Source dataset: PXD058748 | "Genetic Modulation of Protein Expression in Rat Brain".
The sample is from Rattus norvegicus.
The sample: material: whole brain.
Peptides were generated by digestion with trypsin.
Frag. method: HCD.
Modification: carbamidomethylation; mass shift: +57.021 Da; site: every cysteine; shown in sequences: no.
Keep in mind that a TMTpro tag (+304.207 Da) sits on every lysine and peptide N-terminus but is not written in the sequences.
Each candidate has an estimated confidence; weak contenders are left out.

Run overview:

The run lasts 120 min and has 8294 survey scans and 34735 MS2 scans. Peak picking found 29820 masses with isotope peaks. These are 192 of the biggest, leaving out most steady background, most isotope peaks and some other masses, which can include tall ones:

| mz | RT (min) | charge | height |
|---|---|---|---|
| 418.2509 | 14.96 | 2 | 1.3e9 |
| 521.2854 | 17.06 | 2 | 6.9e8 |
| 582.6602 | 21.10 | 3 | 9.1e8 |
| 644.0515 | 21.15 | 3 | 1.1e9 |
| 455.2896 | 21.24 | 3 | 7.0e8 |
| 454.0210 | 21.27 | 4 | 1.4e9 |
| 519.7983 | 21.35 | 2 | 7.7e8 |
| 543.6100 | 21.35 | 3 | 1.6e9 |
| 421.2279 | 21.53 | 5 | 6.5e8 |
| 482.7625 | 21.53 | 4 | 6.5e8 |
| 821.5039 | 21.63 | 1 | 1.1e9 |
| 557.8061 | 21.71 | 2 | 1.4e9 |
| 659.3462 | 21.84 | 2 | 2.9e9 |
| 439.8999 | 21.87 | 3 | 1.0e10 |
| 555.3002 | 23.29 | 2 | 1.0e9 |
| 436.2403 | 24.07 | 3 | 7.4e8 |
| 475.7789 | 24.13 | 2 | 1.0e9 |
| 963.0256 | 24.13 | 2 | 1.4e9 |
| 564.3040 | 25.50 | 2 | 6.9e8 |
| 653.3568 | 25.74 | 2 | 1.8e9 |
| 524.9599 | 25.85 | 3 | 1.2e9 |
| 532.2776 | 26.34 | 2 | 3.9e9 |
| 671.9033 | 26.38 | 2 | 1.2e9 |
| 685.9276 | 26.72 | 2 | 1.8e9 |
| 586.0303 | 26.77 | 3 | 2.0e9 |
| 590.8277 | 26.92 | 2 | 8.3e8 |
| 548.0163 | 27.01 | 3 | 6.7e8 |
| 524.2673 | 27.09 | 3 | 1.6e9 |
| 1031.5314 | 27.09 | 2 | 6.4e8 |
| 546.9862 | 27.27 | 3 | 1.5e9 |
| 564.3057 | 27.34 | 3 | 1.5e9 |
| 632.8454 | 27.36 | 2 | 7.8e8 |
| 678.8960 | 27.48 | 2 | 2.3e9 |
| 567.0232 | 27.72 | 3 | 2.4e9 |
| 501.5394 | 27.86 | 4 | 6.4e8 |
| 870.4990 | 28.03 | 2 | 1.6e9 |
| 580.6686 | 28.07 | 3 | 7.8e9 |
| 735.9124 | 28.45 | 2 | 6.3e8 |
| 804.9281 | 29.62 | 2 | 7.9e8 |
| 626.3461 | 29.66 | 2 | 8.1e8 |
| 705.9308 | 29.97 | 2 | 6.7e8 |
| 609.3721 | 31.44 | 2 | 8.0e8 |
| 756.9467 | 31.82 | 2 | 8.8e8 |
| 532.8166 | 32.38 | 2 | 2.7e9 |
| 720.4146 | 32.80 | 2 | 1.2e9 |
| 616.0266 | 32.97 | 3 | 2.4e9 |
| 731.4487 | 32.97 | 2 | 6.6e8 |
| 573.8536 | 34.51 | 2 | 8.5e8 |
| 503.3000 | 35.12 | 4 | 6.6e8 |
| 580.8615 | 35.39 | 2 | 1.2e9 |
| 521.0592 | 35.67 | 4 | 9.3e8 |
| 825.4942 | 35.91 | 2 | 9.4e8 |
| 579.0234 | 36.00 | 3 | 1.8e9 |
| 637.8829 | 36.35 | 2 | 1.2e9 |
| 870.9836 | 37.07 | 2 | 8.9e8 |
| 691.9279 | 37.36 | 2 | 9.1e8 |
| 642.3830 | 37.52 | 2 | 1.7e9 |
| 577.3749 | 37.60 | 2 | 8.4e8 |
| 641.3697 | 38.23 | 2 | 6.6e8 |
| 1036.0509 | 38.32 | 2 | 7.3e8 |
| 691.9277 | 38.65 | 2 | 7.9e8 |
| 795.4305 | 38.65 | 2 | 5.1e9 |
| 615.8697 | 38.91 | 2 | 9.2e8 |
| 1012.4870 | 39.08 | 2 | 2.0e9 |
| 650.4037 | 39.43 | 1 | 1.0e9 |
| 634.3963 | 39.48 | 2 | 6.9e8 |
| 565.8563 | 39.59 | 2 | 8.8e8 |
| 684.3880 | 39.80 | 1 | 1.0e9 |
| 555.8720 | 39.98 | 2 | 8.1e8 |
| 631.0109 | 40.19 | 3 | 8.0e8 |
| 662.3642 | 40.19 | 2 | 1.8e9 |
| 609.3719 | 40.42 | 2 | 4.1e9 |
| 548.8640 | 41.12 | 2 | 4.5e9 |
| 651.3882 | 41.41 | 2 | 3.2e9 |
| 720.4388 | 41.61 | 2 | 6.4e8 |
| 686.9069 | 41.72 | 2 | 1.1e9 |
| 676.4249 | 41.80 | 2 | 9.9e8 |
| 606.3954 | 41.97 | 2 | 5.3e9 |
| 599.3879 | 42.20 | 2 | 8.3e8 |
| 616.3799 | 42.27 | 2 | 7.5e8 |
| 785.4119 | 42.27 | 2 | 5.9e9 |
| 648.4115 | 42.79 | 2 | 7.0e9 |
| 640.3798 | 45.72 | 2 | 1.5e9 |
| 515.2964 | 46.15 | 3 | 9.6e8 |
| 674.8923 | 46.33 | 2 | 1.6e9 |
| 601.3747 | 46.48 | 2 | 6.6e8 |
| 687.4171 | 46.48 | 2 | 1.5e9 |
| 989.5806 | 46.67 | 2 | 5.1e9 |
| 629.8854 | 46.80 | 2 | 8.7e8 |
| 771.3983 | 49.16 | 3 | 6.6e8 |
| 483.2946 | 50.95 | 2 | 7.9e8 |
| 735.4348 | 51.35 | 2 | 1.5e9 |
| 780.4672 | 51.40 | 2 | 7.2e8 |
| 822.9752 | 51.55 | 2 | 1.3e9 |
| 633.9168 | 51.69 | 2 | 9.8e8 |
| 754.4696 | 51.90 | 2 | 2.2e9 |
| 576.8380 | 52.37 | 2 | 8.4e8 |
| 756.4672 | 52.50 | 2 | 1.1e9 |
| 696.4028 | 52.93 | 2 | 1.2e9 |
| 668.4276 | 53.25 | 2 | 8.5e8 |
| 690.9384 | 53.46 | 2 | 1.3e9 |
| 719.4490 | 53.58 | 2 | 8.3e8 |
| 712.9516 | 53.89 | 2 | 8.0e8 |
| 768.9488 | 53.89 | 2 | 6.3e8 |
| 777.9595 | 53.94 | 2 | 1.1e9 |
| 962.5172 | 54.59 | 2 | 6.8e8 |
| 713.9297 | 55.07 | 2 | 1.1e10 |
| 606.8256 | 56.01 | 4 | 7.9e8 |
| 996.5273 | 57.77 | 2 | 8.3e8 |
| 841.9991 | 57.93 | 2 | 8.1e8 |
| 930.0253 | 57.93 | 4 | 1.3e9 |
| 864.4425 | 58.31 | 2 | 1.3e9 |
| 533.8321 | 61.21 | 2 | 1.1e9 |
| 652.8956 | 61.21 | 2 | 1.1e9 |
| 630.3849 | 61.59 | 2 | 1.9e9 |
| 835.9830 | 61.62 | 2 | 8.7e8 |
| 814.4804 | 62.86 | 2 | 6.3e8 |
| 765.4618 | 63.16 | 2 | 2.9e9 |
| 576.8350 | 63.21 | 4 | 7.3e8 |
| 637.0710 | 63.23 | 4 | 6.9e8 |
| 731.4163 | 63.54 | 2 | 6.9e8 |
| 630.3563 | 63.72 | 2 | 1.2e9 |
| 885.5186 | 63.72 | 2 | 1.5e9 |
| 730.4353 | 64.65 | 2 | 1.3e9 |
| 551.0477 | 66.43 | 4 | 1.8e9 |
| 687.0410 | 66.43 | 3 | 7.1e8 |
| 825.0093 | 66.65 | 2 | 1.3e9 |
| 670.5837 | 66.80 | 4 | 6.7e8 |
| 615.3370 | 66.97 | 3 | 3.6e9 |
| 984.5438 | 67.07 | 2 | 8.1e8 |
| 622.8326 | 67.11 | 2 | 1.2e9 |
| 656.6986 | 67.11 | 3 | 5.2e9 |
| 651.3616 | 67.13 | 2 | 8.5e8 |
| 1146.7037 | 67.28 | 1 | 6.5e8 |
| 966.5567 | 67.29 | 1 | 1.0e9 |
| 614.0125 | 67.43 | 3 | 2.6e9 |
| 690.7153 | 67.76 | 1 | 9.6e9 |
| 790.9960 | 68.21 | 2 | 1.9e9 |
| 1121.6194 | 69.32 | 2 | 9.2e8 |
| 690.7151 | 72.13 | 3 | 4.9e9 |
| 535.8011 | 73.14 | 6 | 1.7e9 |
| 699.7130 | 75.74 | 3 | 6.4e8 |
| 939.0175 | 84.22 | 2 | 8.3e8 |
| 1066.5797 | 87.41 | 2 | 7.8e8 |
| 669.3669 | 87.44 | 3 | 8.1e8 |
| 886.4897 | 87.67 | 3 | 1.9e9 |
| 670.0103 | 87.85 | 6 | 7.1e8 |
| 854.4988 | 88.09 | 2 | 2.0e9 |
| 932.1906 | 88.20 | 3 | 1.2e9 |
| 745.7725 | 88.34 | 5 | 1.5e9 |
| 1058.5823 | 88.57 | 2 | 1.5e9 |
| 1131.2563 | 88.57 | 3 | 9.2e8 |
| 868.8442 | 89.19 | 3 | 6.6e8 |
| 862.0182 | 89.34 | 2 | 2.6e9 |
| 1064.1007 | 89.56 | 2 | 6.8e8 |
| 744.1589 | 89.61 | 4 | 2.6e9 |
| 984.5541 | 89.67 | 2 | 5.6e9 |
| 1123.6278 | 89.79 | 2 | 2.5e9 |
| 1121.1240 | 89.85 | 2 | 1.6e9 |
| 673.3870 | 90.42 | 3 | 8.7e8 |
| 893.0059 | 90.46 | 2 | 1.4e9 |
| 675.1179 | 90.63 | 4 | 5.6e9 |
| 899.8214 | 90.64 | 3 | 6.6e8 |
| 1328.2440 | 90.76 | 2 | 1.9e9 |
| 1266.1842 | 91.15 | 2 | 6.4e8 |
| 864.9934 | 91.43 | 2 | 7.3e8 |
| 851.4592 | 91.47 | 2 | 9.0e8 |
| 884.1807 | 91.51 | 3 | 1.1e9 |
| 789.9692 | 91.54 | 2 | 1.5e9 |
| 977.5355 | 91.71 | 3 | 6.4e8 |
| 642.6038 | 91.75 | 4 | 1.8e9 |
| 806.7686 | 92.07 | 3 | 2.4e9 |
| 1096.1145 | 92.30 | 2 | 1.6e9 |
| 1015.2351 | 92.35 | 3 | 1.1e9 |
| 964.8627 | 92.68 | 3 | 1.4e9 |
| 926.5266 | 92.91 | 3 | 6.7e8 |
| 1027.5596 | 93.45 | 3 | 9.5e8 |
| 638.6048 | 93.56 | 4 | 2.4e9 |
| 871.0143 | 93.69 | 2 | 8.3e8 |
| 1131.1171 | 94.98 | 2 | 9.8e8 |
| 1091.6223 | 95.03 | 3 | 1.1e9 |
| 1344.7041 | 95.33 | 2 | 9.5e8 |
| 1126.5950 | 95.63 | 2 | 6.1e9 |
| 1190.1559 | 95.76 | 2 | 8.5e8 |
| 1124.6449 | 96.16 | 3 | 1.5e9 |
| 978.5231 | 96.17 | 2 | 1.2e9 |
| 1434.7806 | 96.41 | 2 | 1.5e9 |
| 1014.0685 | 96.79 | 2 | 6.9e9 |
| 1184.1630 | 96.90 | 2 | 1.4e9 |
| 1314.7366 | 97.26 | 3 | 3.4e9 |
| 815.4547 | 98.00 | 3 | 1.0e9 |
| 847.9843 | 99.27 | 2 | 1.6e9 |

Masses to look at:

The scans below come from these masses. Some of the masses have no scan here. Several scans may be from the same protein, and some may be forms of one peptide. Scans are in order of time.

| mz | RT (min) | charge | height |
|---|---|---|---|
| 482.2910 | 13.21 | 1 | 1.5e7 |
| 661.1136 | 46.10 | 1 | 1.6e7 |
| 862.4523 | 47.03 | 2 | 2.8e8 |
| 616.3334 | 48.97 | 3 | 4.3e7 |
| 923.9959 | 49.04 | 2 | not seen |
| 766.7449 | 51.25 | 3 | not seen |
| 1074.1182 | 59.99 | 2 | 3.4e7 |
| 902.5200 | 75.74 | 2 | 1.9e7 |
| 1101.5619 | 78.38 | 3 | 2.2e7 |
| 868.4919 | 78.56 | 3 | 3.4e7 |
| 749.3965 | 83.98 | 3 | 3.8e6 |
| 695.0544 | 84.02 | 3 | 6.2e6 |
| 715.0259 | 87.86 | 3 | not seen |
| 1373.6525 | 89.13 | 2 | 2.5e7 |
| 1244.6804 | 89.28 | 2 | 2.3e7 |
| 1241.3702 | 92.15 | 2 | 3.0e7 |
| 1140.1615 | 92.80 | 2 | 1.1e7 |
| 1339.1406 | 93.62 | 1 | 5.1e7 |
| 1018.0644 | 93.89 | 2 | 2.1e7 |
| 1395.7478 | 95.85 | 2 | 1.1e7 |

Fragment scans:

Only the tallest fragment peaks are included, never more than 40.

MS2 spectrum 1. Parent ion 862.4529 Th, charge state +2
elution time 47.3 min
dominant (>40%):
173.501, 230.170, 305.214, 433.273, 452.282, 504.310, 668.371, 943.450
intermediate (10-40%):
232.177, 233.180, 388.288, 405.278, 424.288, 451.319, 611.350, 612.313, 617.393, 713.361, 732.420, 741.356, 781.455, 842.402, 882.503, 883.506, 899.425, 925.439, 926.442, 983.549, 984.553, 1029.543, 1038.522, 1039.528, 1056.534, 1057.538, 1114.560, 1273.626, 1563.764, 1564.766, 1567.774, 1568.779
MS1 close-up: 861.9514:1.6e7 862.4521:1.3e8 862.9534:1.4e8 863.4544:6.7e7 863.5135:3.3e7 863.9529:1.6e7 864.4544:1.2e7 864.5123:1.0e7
Leading candidate: FCETTIGCK
ID confidence: 0.99
Alternatives: none in contention
Peak labels:
| m/z | ion |
|---|---|
| 451.32 | y1 |
| 611.35 | y2 |
| 668.37 | y3 |
| 781.46 | y4 |
| 882.50 | y5 |
| 983.55 | y6 |
| 452.28 | b1 |
| 612.31 | b2 |
| 741.36 | b3 |
| 842.40 | b4 |
| 943.45 | b5 |
| 1056.53 | b6 |
| 925.44 | b5-18 |
| 1038.52 | b6-18 |
| 424.29 | a1 |
| 713.36 | a3 |
| 305.21 | cleaved tag |
| 984.55 | y6 M+1 |

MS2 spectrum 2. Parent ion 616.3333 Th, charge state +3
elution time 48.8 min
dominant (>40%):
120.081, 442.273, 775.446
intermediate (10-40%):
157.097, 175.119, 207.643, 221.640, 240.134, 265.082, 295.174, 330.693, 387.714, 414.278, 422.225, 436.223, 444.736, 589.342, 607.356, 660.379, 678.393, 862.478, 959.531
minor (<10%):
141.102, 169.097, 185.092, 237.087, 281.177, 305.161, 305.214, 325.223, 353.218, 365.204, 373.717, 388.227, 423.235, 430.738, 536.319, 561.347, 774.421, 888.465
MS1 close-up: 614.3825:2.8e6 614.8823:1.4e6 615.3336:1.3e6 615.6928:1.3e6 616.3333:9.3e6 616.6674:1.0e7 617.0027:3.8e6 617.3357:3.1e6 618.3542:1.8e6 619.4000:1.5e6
Leading candidate: HFANNPSPAALTFR
ID confidence: 0.99
Alternatives: none in contention
Peak labels:
| m/z | ion |
|---|---|
| 175.12 | y1 |
| 423.24 | y3 |
| 536.32 | y4 |
| 607.36 | y5 |
| 678.39 | y6 |
| 775.45 | y7 |
| 388.23 | y7(2+) |
| 862.48 | y8 |
| 959.53 | y9 |
| 442.27 | b1 |
| 221.64 | b1(2+) |
| 589.34 | b2 |
| 295.17 | b2(2+) |
| 660.38 | b3 |
| 330.69 | b3(2+) |
| 774.42 | b4 |
| 387.71 | b4(2+) |
| 888.47 | b5 |
| 444.74 | b5(2+) |
| 305.16 | y2-17 |
| 436.22 | b5-17(2+) |
| 414.28 | a1 |
| 561.35 | a2 |
| 141.10 | int(PA-28) |
| 157.10 | int(PS-28) |
| 169.10 | int(PA) |
| 185.09 | int(PS) |
| 240.13 | int(PAA) |
| 353.22 | int(PAAL) |
| 120.08 | immonium F |
| 305.21 | cleaved tag |

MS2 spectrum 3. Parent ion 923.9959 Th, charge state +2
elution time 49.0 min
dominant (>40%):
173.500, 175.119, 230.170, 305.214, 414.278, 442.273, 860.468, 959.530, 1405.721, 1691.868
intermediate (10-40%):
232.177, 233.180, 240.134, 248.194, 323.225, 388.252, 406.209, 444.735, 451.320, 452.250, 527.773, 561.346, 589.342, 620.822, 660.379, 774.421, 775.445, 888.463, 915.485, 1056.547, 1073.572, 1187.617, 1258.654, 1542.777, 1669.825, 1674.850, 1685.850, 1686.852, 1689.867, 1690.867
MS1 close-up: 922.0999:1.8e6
Same neutral mass as scan 2, at another charge and at about the same time. Shared peaks include that scan's b1, b2, b3, b4, b5, y1, y7 and y9.
Leading candidate: HFANNPSPAALTFR
ID confidence: 0.99
Alternatives: none in contention
Peak labels:
| m/z | ion |
|---|---|
| 175.12 | y1 |
| 775.45 | y7 |
| 959.53 | y9 |
| 1073.57 | y10 |
| 1187.62 | y11 |
| 1258.65 | y12 |
| 1405.72 | y13 |
| 442.27 | b1 |
| 589.34 | b2 |
| 660.38 | b3 |
| 774.42 | b4 |
| 888.46 | b5 |
| 620.82 | b9(2+) |
| 406.21 | y3-17 |
| 1056.55 | y10-17 |
| 527.77 | b7-18(2+) |
| 414.28 | a1 |
| 561.35 | a2 |
| 860.47 | a5 |
| 915.49 | precursor-17(2+) |
| 240.13 | int(PAA) |
| 305.21 | cleaved tag |

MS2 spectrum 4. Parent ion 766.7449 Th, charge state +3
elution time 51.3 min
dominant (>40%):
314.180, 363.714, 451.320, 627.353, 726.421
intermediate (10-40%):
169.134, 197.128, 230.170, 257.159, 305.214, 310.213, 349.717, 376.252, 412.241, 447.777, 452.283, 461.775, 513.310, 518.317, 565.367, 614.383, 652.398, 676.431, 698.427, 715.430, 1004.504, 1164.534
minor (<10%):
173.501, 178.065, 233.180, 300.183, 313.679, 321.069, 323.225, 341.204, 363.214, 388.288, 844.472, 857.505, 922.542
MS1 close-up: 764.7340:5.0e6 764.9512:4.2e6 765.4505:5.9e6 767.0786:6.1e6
Leading candidate: AHNVPVLVCCETYK
ID confidence: 0.99
Alternatives: none in contention
Peak labels:
| m/z | ion |
|---|---|
| 451.32 | y1 |
| 614.38 | y2 |
| 715.43 | y3 |
| 844.47 | y4 |
| 1004.50 | y5 |
| 1164.53 | y6 |
| 376.25 | b1 |
| 513.31 | b2 |
| 257.16 | b2(2+) |
| 627.35 | b3 |
| 314.18 | b3(2+) |
| 726.42 | b4 |
| 363.71 | b4(2+) |
| 412.24 | b5(2+) |
| 922.54 | b6 |
| 461.78 | b6(2+) |
| 518.32 | b7(2+) |
| 698.43 | a4 |
| 169.13 | int(VP-28) |
| 197.13 | int(VP) |
| 310.21 | int(PVL) |
| 321.07 | int(CC) |
| 305.21 | cleaved tag |

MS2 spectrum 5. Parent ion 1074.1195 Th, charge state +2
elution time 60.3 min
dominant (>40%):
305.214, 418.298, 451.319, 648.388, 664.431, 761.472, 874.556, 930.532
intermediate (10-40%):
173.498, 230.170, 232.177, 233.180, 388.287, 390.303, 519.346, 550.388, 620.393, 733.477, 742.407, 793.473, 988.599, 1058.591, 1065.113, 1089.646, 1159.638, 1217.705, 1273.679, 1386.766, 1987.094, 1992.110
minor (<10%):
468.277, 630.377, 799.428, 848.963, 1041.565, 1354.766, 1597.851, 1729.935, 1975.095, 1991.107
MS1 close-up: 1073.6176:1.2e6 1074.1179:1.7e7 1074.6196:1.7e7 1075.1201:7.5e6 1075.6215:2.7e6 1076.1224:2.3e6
Leading candidate: LTEIINTQHENVK
ID confidence: 0.99
Alternatives: none in contention
Peak labels:
| m/z | ion |
|---|---|
| 451.32 | y1 |
| 550.39 | y2 |
| 664.43 | y3 |
| 793.47 | y4 |
| 930.53 | y5 |
| 1058.59 | y6 |
| 1159.64 | y7 |
| 1273.68 | y8 |
| 1386.77 | y9 |
| 1729.94 | y12 |
| 418.30 | b1 |
| 519.35 | b2 |
| 648.39 | b3 |
| 761.47 | b4 |
| 874.56 | b5 |
| 988.60 | b6 |
| 1089.65 | b7 |
| 1217.71 | b8 |
| 1354.77 | b9 |
| 742.41 | b10(2+) |
| 1597.85 | b11 |
| 799.43 | b11(2+) |
| 848.96 | b12(2+) |
| 1041.57 | y6-17 |
| 630.38 | b3-18 |
| 390.30 | a1 |
| 620.39 | a3 |
| 733.48 | a4 |
| 1065.11 | precursor-18(2+) |
| 305.21 | cleaved tag |

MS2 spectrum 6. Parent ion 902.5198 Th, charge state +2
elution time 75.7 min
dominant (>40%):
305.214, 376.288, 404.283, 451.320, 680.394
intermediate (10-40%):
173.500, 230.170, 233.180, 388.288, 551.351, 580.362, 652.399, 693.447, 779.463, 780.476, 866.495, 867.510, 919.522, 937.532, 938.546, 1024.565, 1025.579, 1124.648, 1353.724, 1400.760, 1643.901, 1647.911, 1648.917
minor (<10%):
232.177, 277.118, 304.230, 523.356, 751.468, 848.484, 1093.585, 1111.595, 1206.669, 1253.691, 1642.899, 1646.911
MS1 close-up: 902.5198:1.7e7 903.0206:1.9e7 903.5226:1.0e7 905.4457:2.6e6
Leading candidate: VFEVSASSLEK
ID confidence: 0.99
Alternatives: none in contention
Peak labels:
| m/z | ion |
|---|---|
| 451.32 | y1 |
| 580.36 | y2 |
| 693.45 | y3 |
| 780.48 | y4 |
| 867.51 | y5 |
| 938.55 | y6 |
| 1025.58 | y7 |
| 1124.65 | y8 |
| 1253.69 | y9 |
| 1400.76 | y10 |
| 404.28 | b1 |
| 551.35 | b2 |
| 680.39 | b3 |
| 779.46 | b4 |
| 866.50 | b5 |
| 937.53 | b6 |
| 1024.57 | b7 |
| 1111.60 | b8 |
| 1353.72 | b10 |
| 848.48 | b5-18 |
| 919.52 | b6-18 |
| 1093.59 | b8-18 |
| 1206.67 | b9-18 |
| 376.29 | a1 |
| 523.36 | a2 |
| 652.40 | a3 |
| 751.47 | a4 |
| 277.12 | int(FE) |
| 305.21 | cleaved tag |

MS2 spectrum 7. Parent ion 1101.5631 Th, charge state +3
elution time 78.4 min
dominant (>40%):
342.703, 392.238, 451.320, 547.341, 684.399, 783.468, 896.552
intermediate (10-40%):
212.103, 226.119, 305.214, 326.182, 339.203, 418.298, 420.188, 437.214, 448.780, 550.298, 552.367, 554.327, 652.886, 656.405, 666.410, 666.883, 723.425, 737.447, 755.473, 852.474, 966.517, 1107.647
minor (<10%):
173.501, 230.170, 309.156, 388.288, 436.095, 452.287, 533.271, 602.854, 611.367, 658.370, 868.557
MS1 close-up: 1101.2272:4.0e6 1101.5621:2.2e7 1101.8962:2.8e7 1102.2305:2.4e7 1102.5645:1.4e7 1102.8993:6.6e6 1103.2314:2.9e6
Leading candidate: LEHVLPNPQLLCCDNTQNDANTK
ID confidence: 0.99
Alternatives: none in contention
Peak labels:
| m/z | ion |
|---|---|
| 451.32 | y1 |
| 552.37 | y2 |
| 666.41 | y3 |
| 737.45 | y4 |
| 852.47 | y5 |
| 966.52 | y6 |
| 418.30 | b1 |
| 547.34 | b2 |
| 684.40 | b3 |
| 342.70 | b3(2+) |
| 783.47 | b4 |
| 392.24 | b4(2+) |
| 896.55 | b5 |
| 448.78 | b5(2+) |
| 1107.65 | b7 |
| 554.33 | b7(2+) |
| 602.85 | b8(2+) |
| 666.88 | b9(2+) |
| 723.43 | b10(2+) |
| 658.37 | b9-17(2+) |
| 656.41 | a3 |
| 755.47 | a4 |
| 868.56 | a5 |
| 212.10 | int(PN) |
| 226.12 | int(PQ) |
| 309.16 | int(PNP) |
| 339.20 | int(PQL) |
| 436.10 | int(CCD) |
| 437.21 | int(PNPQ) |
| 452.29 | int(PQLL) |
| 550.30 | int(PNPQL) |
| 305.21 | cleaved tag |

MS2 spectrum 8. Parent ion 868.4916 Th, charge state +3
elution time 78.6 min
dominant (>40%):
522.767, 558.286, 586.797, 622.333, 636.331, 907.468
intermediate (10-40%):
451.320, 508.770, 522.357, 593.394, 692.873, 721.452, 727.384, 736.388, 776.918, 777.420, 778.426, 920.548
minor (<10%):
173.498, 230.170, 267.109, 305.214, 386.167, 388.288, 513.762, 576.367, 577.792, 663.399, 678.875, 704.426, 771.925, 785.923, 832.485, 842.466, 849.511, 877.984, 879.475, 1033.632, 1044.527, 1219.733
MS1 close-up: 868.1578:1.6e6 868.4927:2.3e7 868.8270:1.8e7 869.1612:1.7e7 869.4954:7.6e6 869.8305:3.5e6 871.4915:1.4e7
Leading candidate: GTLSDEHAGVISVLAQQAAK
ID confidence: 0.99
Alternatives: none in contention
Peak labels:
| m/z | ion |
|---|---|
| 451.32 | y1 |
| 522.36 | y2 |
| 593.39 | y3 |
| 721.45 | y4 |
| 849.51 | y5 |
| 920.55 | y6 |
| 1033.63 | y7 |
| 1219.73 | y9 |
| 576.37 | b3 |
| 663.40 | b4 |
| 778.43 | b5 |
| 907.47 | b6 |
| 1044.53 | b7 |
| 522.77 | b7(2+) |
| 558.29 | b8(2+) |
| 586.80 | b9(2+) |
| 636.33 | b10(2+) |
| 692.87 | b11(2+) |
| 736.39 | b12(2+) |
| 785.92 | b13(2+) |
| 842.47 | b14(2+) |
| 877.98 | b15(2+) |
| 704.43 | y4-17 |
| 832.49 | y5-17 |
| 513.76 | b7-18(2+) |
| 577.79 | b9-18(2+) |
| 727.38 | b12-18(2+) |
| 776.92 | b13-18(2+) |
| 879.48 | a6 |
| 267.11 | int(EH) |
| 305.21 | cleaved tag |
| 777.42 | b13-18(2+) M+1 |

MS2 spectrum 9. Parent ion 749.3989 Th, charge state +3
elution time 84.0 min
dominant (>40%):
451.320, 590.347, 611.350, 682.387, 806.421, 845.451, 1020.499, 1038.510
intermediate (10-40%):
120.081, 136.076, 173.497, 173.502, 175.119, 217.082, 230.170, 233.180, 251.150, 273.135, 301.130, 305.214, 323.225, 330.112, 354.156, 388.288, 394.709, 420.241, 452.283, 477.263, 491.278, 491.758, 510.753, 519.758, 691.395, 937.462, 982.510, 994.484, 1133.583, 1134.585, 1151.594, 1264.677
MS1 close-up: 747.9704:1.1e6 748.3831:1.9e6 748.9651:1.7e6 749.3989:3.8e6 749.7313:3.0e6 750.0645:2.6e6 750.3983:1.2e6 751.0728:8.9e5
Leading candidate: DGLTDMTLLHYACK
ID confidence: 0.99
Alternatives: none in contention
Peak labels:
| m/z | ion |
|---|---|
| 451.32 | y1 |
| 611.35 | y2 |
| 682.39 | y3 |
| 845.45 | y4 |
| 982.51 | y5 |
| 491.76 | y5(2+) |
| 420.24 | b1 |
| 477.26 | b2 |
| 590.35 | b3 |
| 691.40 | b4 |
| 806.42 | b5 |
| 937.46 | b6 |
| 1038.51 | b7 |
| 1151.59 | b8 |
| 1264.68 | b9 |
| 1020.50 | b7-18 |
| 1133.58 | b8-18 |
| 217.08 | int(TD) |
| 251.15 | int(LH) |
| 273.14 | int(HY-28) |
| 301.13 | int(HY) |
| 136.08 | immonium Y |
| 305.21 | cleaved tag |
| 1134.59 | b8-18 M+1 |

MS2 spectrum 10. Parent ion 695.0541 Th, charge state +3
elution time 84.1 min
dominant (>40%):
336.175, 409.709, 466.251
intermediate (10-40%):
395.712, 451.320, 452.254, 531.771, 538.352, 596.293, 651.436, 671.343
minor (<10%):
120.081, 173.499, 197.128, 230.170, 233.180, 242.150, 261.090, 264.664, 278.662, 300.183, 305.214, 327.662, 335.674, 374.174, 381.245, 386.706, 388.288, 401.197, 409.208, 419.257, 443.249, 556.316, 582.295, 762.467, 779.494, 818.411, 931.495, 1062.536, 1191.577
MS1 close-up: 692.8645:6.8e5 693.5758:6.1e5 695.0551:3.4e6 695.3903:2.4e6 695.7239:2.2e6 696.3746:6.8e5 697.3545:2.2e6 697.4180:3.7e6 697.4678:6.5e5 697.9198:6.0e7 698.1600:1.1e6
Leading candidate: NHDFLMEIQLSK
ID confidence: 0.99
Alternatives: none in contention
Peak labels:
| m/z | ion |
|---|---|
| 451.32 | y1 |
| 538.35 | y2 |
| 651.44 | y3 |
| 779.49 | y4 |
| 419.26 | b1 |
| 556.32 | b2 |
| 278.66 | b2(2+) |
| 671.34 | b3 |
| 336.18 | b3(2+) |
| 818.41 | b4 |
| 409.71 | b4(2+) |
| 931.50 | b5 |
| 466.25 | b5(2+) |
| 1062.54 | b6 |
| 531.77 | b6(2+) |
| 1191.58 | b7 |
| 596.29 | b7(2+) |
| 762.47 | y4-17 |
| 381.25 | y4-18(2+) |
| 327.66 | b3-17(2+) |
| 401.20 | b4-17(2+) |
| 242.15 | int(IQ) |
| 261.09 | int(ME) |
| 374.17 | int(LME) |
| 120.08 | immonium F |
| 305.21 | cleaved tag |

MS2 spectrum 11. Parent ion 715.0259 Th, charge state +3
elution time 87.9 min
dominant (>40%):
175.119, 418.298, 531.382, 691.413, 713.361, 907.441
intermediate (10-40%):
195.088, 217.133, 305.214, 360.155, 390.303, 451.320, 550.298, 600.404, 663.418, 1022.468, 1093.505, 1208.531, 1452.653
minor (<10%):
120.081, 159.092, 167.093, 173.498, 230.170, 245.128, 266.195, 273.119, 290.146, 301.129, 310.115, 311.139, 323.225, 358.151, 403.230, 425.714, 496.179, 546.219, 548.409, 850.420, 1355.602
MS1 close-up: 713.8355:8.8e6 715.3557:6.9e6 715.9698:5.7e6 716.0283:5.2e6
Leading candidate: ILCPFDADGHYFIDR
ID confidence: 0.99
Alternatives: none in contention
Peak labels:
| m/z | ion |
|---|---|
| 175.12 | y1 |
| 290.15 | y2 |
| 403.23 | y3 |
| 550.30 | y4 |
| 713.36 | y5 |
| 850.42 | y6 |
| 425.71 | y6(2+) |
| 907.44 | y7 |
| 1022.47 | y8 |
| 1093.51 | y9 |
| 1208.53 | y10 |
| 1355.60 | y11 |
| 1452.65 | y12 |
| 418.30 | b1 |
| 531.38 | b2 |
| 691.41 | b3 |
| 273.12 | y2-17 |
| 390.30 | a1 |
| 663.42 | a3 |
| 167.09 | int(GH-28) |
| 195.09 | int(GH) |
| 217.13 | int(PF-28) |
| 245.13 | int(PF) |
| 301.13 | int(HY) |
| 310.12 | int(DGH) |
| 311.14 | int(YF) |
| 358.15 | int(GHY) |
| 360.16 | int(PFD) |
| 546.22 | int(PFDAD) |
| 120.08 | immonium F |
| 305.21 | cleaved tag |

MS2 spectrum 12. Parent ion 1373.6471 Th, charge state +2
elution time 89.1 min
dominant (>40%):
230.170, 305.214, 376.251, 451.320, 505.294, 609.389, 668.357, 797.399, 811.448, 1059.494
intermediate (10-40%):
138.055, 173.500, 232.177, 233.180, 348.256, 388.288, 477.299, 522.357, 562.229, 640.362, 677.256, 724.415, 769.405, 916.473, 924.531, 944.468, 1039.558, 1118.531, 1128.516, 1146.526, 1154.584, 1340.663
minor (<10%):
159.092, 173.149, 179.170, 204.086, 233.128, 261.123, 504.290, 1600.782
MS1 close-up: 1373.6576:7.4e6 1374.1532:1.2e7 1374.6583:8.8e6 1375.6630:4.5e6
Leading candidate: AEYEFDSPYWDDISDSAK
ID confidence: 0.99
Alternatives: none in contention
Peak labels:
| m/z | ion |
|---|---|
| 451.32 | y1 |
| 522.36 | y2 |
| 609.39 | y3 |
| 724.42 | y4 |
| 811.45 | y5 |
| 924.53 | y6 |
| 1039.56 | y7 |
| 1154.58 | y8 |
| 1340.66 | y9 |
| 1600.78 | y11 |
| 376.25 | b1 |
| 505.29 | b2 |
| 668.36 | b3 |
| 797.40 | b4 |
| 944.47 | b5 |
| 1059.49 | b6 |
| 1146.53 | b7 |
| 1128.52 | b7-18 |
| 348.26 | a1 |
| 477.30 | a2 |
| 640.36 | a3 |
| 769.41 | a4 |
| 916.47 | a5 |
| 1118.53 | a7 |
| 233.13 | int(PY-28) |
| 261.12 | int(PY) |
| 562.23 | int(PYWD) |
| 677.26 | int(PYWDD) |
| 159.09 | immonium W |
| 305.21 | cleaved tag |

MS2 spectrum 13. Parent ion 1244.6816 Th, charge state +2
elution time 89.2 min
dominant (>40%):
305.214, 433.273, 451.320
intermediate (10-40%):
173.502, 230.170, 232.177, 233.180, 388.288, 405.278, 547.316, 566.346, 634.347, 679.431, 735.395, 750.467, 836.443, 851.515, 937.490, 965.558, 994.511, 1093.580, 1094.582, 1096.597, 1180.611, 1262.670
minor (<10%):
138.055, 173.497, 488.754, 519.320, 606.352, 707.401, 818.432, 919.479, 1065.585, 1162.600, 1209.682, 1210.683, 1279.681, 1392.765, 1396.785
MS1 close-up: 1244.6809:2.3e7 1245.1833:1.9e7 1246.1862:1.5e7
Leading candidate: QNSTTTGVSVIMNTALDK
ID confidence: 0.99
Alternatives: none in contention
Peak labels:
| m/z | ion |
|---|---|
| 451.32 | y1 |
| 566.35 | y2 |
| 679.43 | y3 |
| 750.47 | y4 |
| 851.52 | y5 |
| 965.56 | y6 |
| 1096.60 | y7 |
| 1209.68 | y8 |
| 433.27 | b1 |
| 547.32 | b2 |
| 634.35 | b3 |
| 735.40 | b4 |
| 836.44 | b5 |
| 937.49 | b6 |
| 994.51 | b7 |
| 1093.58 | b8 |
| 1180.61 | b9 |
| 1279.68 | b10 |
| 1392.77 | b11 |
| 818.43 | b5-18 |
| 919.48 | b6-18 |
| 1162.60 | b9-18 |
| 405.28 | a1 |
| 519.32 | a2 |
| 606.35 | a3 |
| 707.40 | a4 |
| 1065.59 | a8 |
| 305.21 | cleaved tag |
| 1094.58 | b8 M+1 |
| 1210.68 | y8 M+1 |

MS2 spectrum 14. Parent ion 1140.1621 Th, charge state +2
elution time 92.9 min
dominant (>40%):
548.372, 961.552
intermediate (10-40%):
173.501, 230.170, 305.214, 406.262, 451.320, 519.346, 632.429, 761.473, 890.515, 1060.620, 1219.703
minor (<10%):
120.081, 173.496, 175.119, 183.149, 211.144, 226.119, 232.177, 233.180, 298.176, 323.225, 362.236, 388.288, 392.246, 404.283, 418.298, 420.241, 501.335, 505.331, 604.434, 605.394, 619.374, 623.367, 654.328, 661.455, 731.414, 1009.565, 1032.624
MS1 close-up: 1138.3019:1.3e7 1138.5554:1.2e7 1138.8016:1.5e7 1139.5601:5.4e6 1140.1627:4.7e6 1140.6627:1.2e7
Leading candidate: TLLEEAVPLSCTLPK
ID confidence: 0.99
Alternatives: none in contention
Peak labels:
| m/z | ion |
|---|---|
| 451.32 | y1 |
| 548.37 | y2 |
| 661.46 | y3 |
| 1009.57 | y6 |
| 1219.70 | y8 |
| 406.26 | b1 |
| 519.35 | b2 |
| 632.43 | b3 |
| 761.47 | b4 |
| 890.52 | b5 |
| 961.55 | b6 |
| 1060.62 | b7 |
| 501.34 | b2-18 |
| 604.43 | a3 |
| 1032.62 | a7 |
| 183.15 | int(PL-28) |
| 211.14 | int(PL) |
| 298.18 | int(PLS) |
| 305.21 | cleaved tag |

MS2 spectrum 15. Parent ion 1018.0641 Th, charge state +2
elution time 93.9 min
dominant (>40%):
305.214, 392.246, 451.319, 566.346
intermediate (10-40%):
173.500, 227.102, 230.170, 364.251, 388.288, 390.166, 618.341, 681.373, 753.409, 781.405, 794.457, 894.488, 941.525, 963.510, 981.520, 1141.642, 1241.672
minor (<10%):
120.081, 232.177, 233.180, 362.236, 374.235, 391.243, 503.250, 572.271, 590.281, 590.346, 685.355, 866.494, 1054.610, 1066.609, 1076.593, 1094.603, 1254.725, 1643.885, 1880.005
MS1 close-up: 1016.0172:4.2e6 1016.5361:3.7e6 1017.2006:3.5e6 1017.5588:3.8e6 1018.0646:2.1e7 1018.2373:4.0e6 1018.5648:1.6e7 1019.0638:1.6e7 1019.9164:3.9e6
Leading candidate: SPEYLSLFIDDK
ID confidence: 0.99
Alternatives: none in contention
Peak labels:
| m/z | ion |
|---|---|
| 451.32 | y1 |
| 566.35 | y2 |
| 681.37 | y3 |
| 794.46 | y4 |
| 941.53 | y5 |
| 1054.61 | y6 |
| 1141.64 | y7 |
| 1254.73 | y8 |
| 1643.89 | y11 |
| 392.25 | b1 |
| 618.34 | b3 |
| 781.41 | b4 |
| 894.49 | b5 |
| 981.52 | b6 |
| 1094.60 | b7 |
| 1241.67 | b8 |
| 963.51 | b6-18 |
| 1076.59 | b7-18 |
| 364.25 | a1 |
| 590.35 | a3 |
| 753.41 | a4 |
| 866.49 | a5 |
| 1066.61 | a7 |
| 227.10 | int(PE) |
| 390.17 | int(PEY) |
| 503.25 | int(PEYL) |
| 590.28 | int(PEYLS) |
| 120.08 | immonium F |
| 305.21 | cleaved tag |

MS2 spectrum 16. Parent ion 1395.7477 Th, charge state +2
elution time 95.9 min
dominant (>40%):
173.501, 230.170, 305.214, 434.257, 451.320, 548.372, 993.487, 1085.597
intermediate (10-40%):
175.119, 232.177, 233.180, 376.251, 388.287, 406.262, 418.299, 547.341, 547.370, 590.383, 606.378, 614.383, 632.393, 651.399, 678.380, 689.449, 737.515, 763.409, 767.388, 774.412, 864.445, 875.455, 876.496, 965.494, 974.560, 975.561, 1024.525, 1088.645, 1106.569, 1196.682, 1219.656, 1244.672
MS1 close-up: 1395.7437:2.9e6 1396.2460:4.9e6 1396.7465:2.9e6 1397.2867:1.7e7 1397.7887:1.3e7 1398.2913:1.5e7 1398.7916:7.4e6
Leading candidate: ELMGEEILGASLSAPLTCYK
ID confidence: 0.99
Alternatives: none in contention
Peak labels:
| m/z | ion |
|---|---|
| 451.32 | y1 |
| 614.38 | y2 |
| 774.41 | y3 |
| 875.46 | y4 |
| 1085.60 | y6 |
| 434.26 | b1 |
| 547.34 | b2 |
| 678.38 | b3 |
| 864.45 | b5 |
| 993.49 | b6 |
| 1106.57 | b7 |
| 1219.66 | b8 |
| 406.26 | a1 |
| 965.49 | a6 |
| 305.21 | cleaved tag |

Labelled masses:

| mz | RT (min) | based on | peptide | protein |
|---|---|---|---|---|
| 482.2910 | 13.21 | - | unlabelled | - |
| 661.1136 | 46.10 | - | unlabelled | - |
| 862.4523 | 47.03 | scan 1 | FCETTIGCK | Gpd1 |
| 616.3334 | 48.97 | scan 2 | HFANNPSPAALTFR | Sgip1 |
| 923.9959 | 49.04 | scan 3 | HFANNPSPAALTFR | Sgip1 |
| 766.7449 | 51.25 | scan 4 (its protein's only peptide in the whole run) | AHNVPVLVCCETYK | Eif2b4 (rests on one peptide) |
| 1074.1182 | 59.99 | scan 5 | LTEIINTQHENVK | Gpd1 |
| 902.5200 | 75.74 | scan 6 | VFEVSASSLEK | Lars1 |
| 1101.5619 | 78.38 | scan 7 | LEHVLPNPQLLCCDNTQNDANTK | Sgip1 |
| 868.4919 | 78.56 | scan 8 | GTLSDEHAGVISVLAQQAAK | Lamtor5 |
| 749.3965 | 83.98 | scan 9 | DGLTDMTLLHYACK | Clip3 |
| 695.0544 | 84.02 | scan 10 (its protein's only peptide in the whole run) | NHDFLMEIQLSK | Atg2b (rests on one peptide) |
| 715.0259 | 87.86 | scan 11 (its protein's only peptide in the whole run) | ILCPFDADGHYFIDR | Kctd4 (rests on one peptide) |
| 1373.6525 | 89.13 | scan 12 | AEYEFDSPYWDDISDSAK | Camk1d |
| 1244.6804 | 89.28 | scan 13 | QNSTTTGVSVIMNTALDK | Dclk2 |
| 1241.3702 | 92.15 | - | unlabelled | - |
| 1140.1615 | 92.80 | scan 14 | TLLEEAVPLSCTLPK | Clip3 |
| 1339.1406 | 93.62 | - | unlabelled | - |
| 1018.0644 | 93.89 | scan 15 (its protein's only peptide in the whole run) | SPEYLSLFIDDK | Cul3 (rests on one peptide) |
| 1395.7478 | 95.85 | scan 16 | ELMGEEILGASLSAPLTCYK | Lars1 |

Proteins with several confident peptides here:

- Scans 1 and 5: 2 peptides of Glycerol-3-phosphate dehydrogenase [NAD(+)], cytoplasmic (Gpd1, O35077). These scans cover residues 50-62 and 161-169 of its 349 residues.
- Scans 2, 3 and 7: 2 peptides of SH3-containing GRB2-like protein 3-interacting protein 1 (Sgip1, P0DJJ3). These scans cover residues 600-613 and 620-642 of its 827 residues.
- Scans 6 and 16: 2 peptides of Leucine--tRNA ligase, cytoplasmic (Lars1, Q5PPJ6). These scans cover residues 29-39 and 353-372 of its 1178 residues.
- Scans 9 and 14: 2 peptides of Similar to CLIP-170-related protein (Predicted) (Clip3, A6J9W1). These scans cover residues 114-127 and 260-274 of its 547 residues.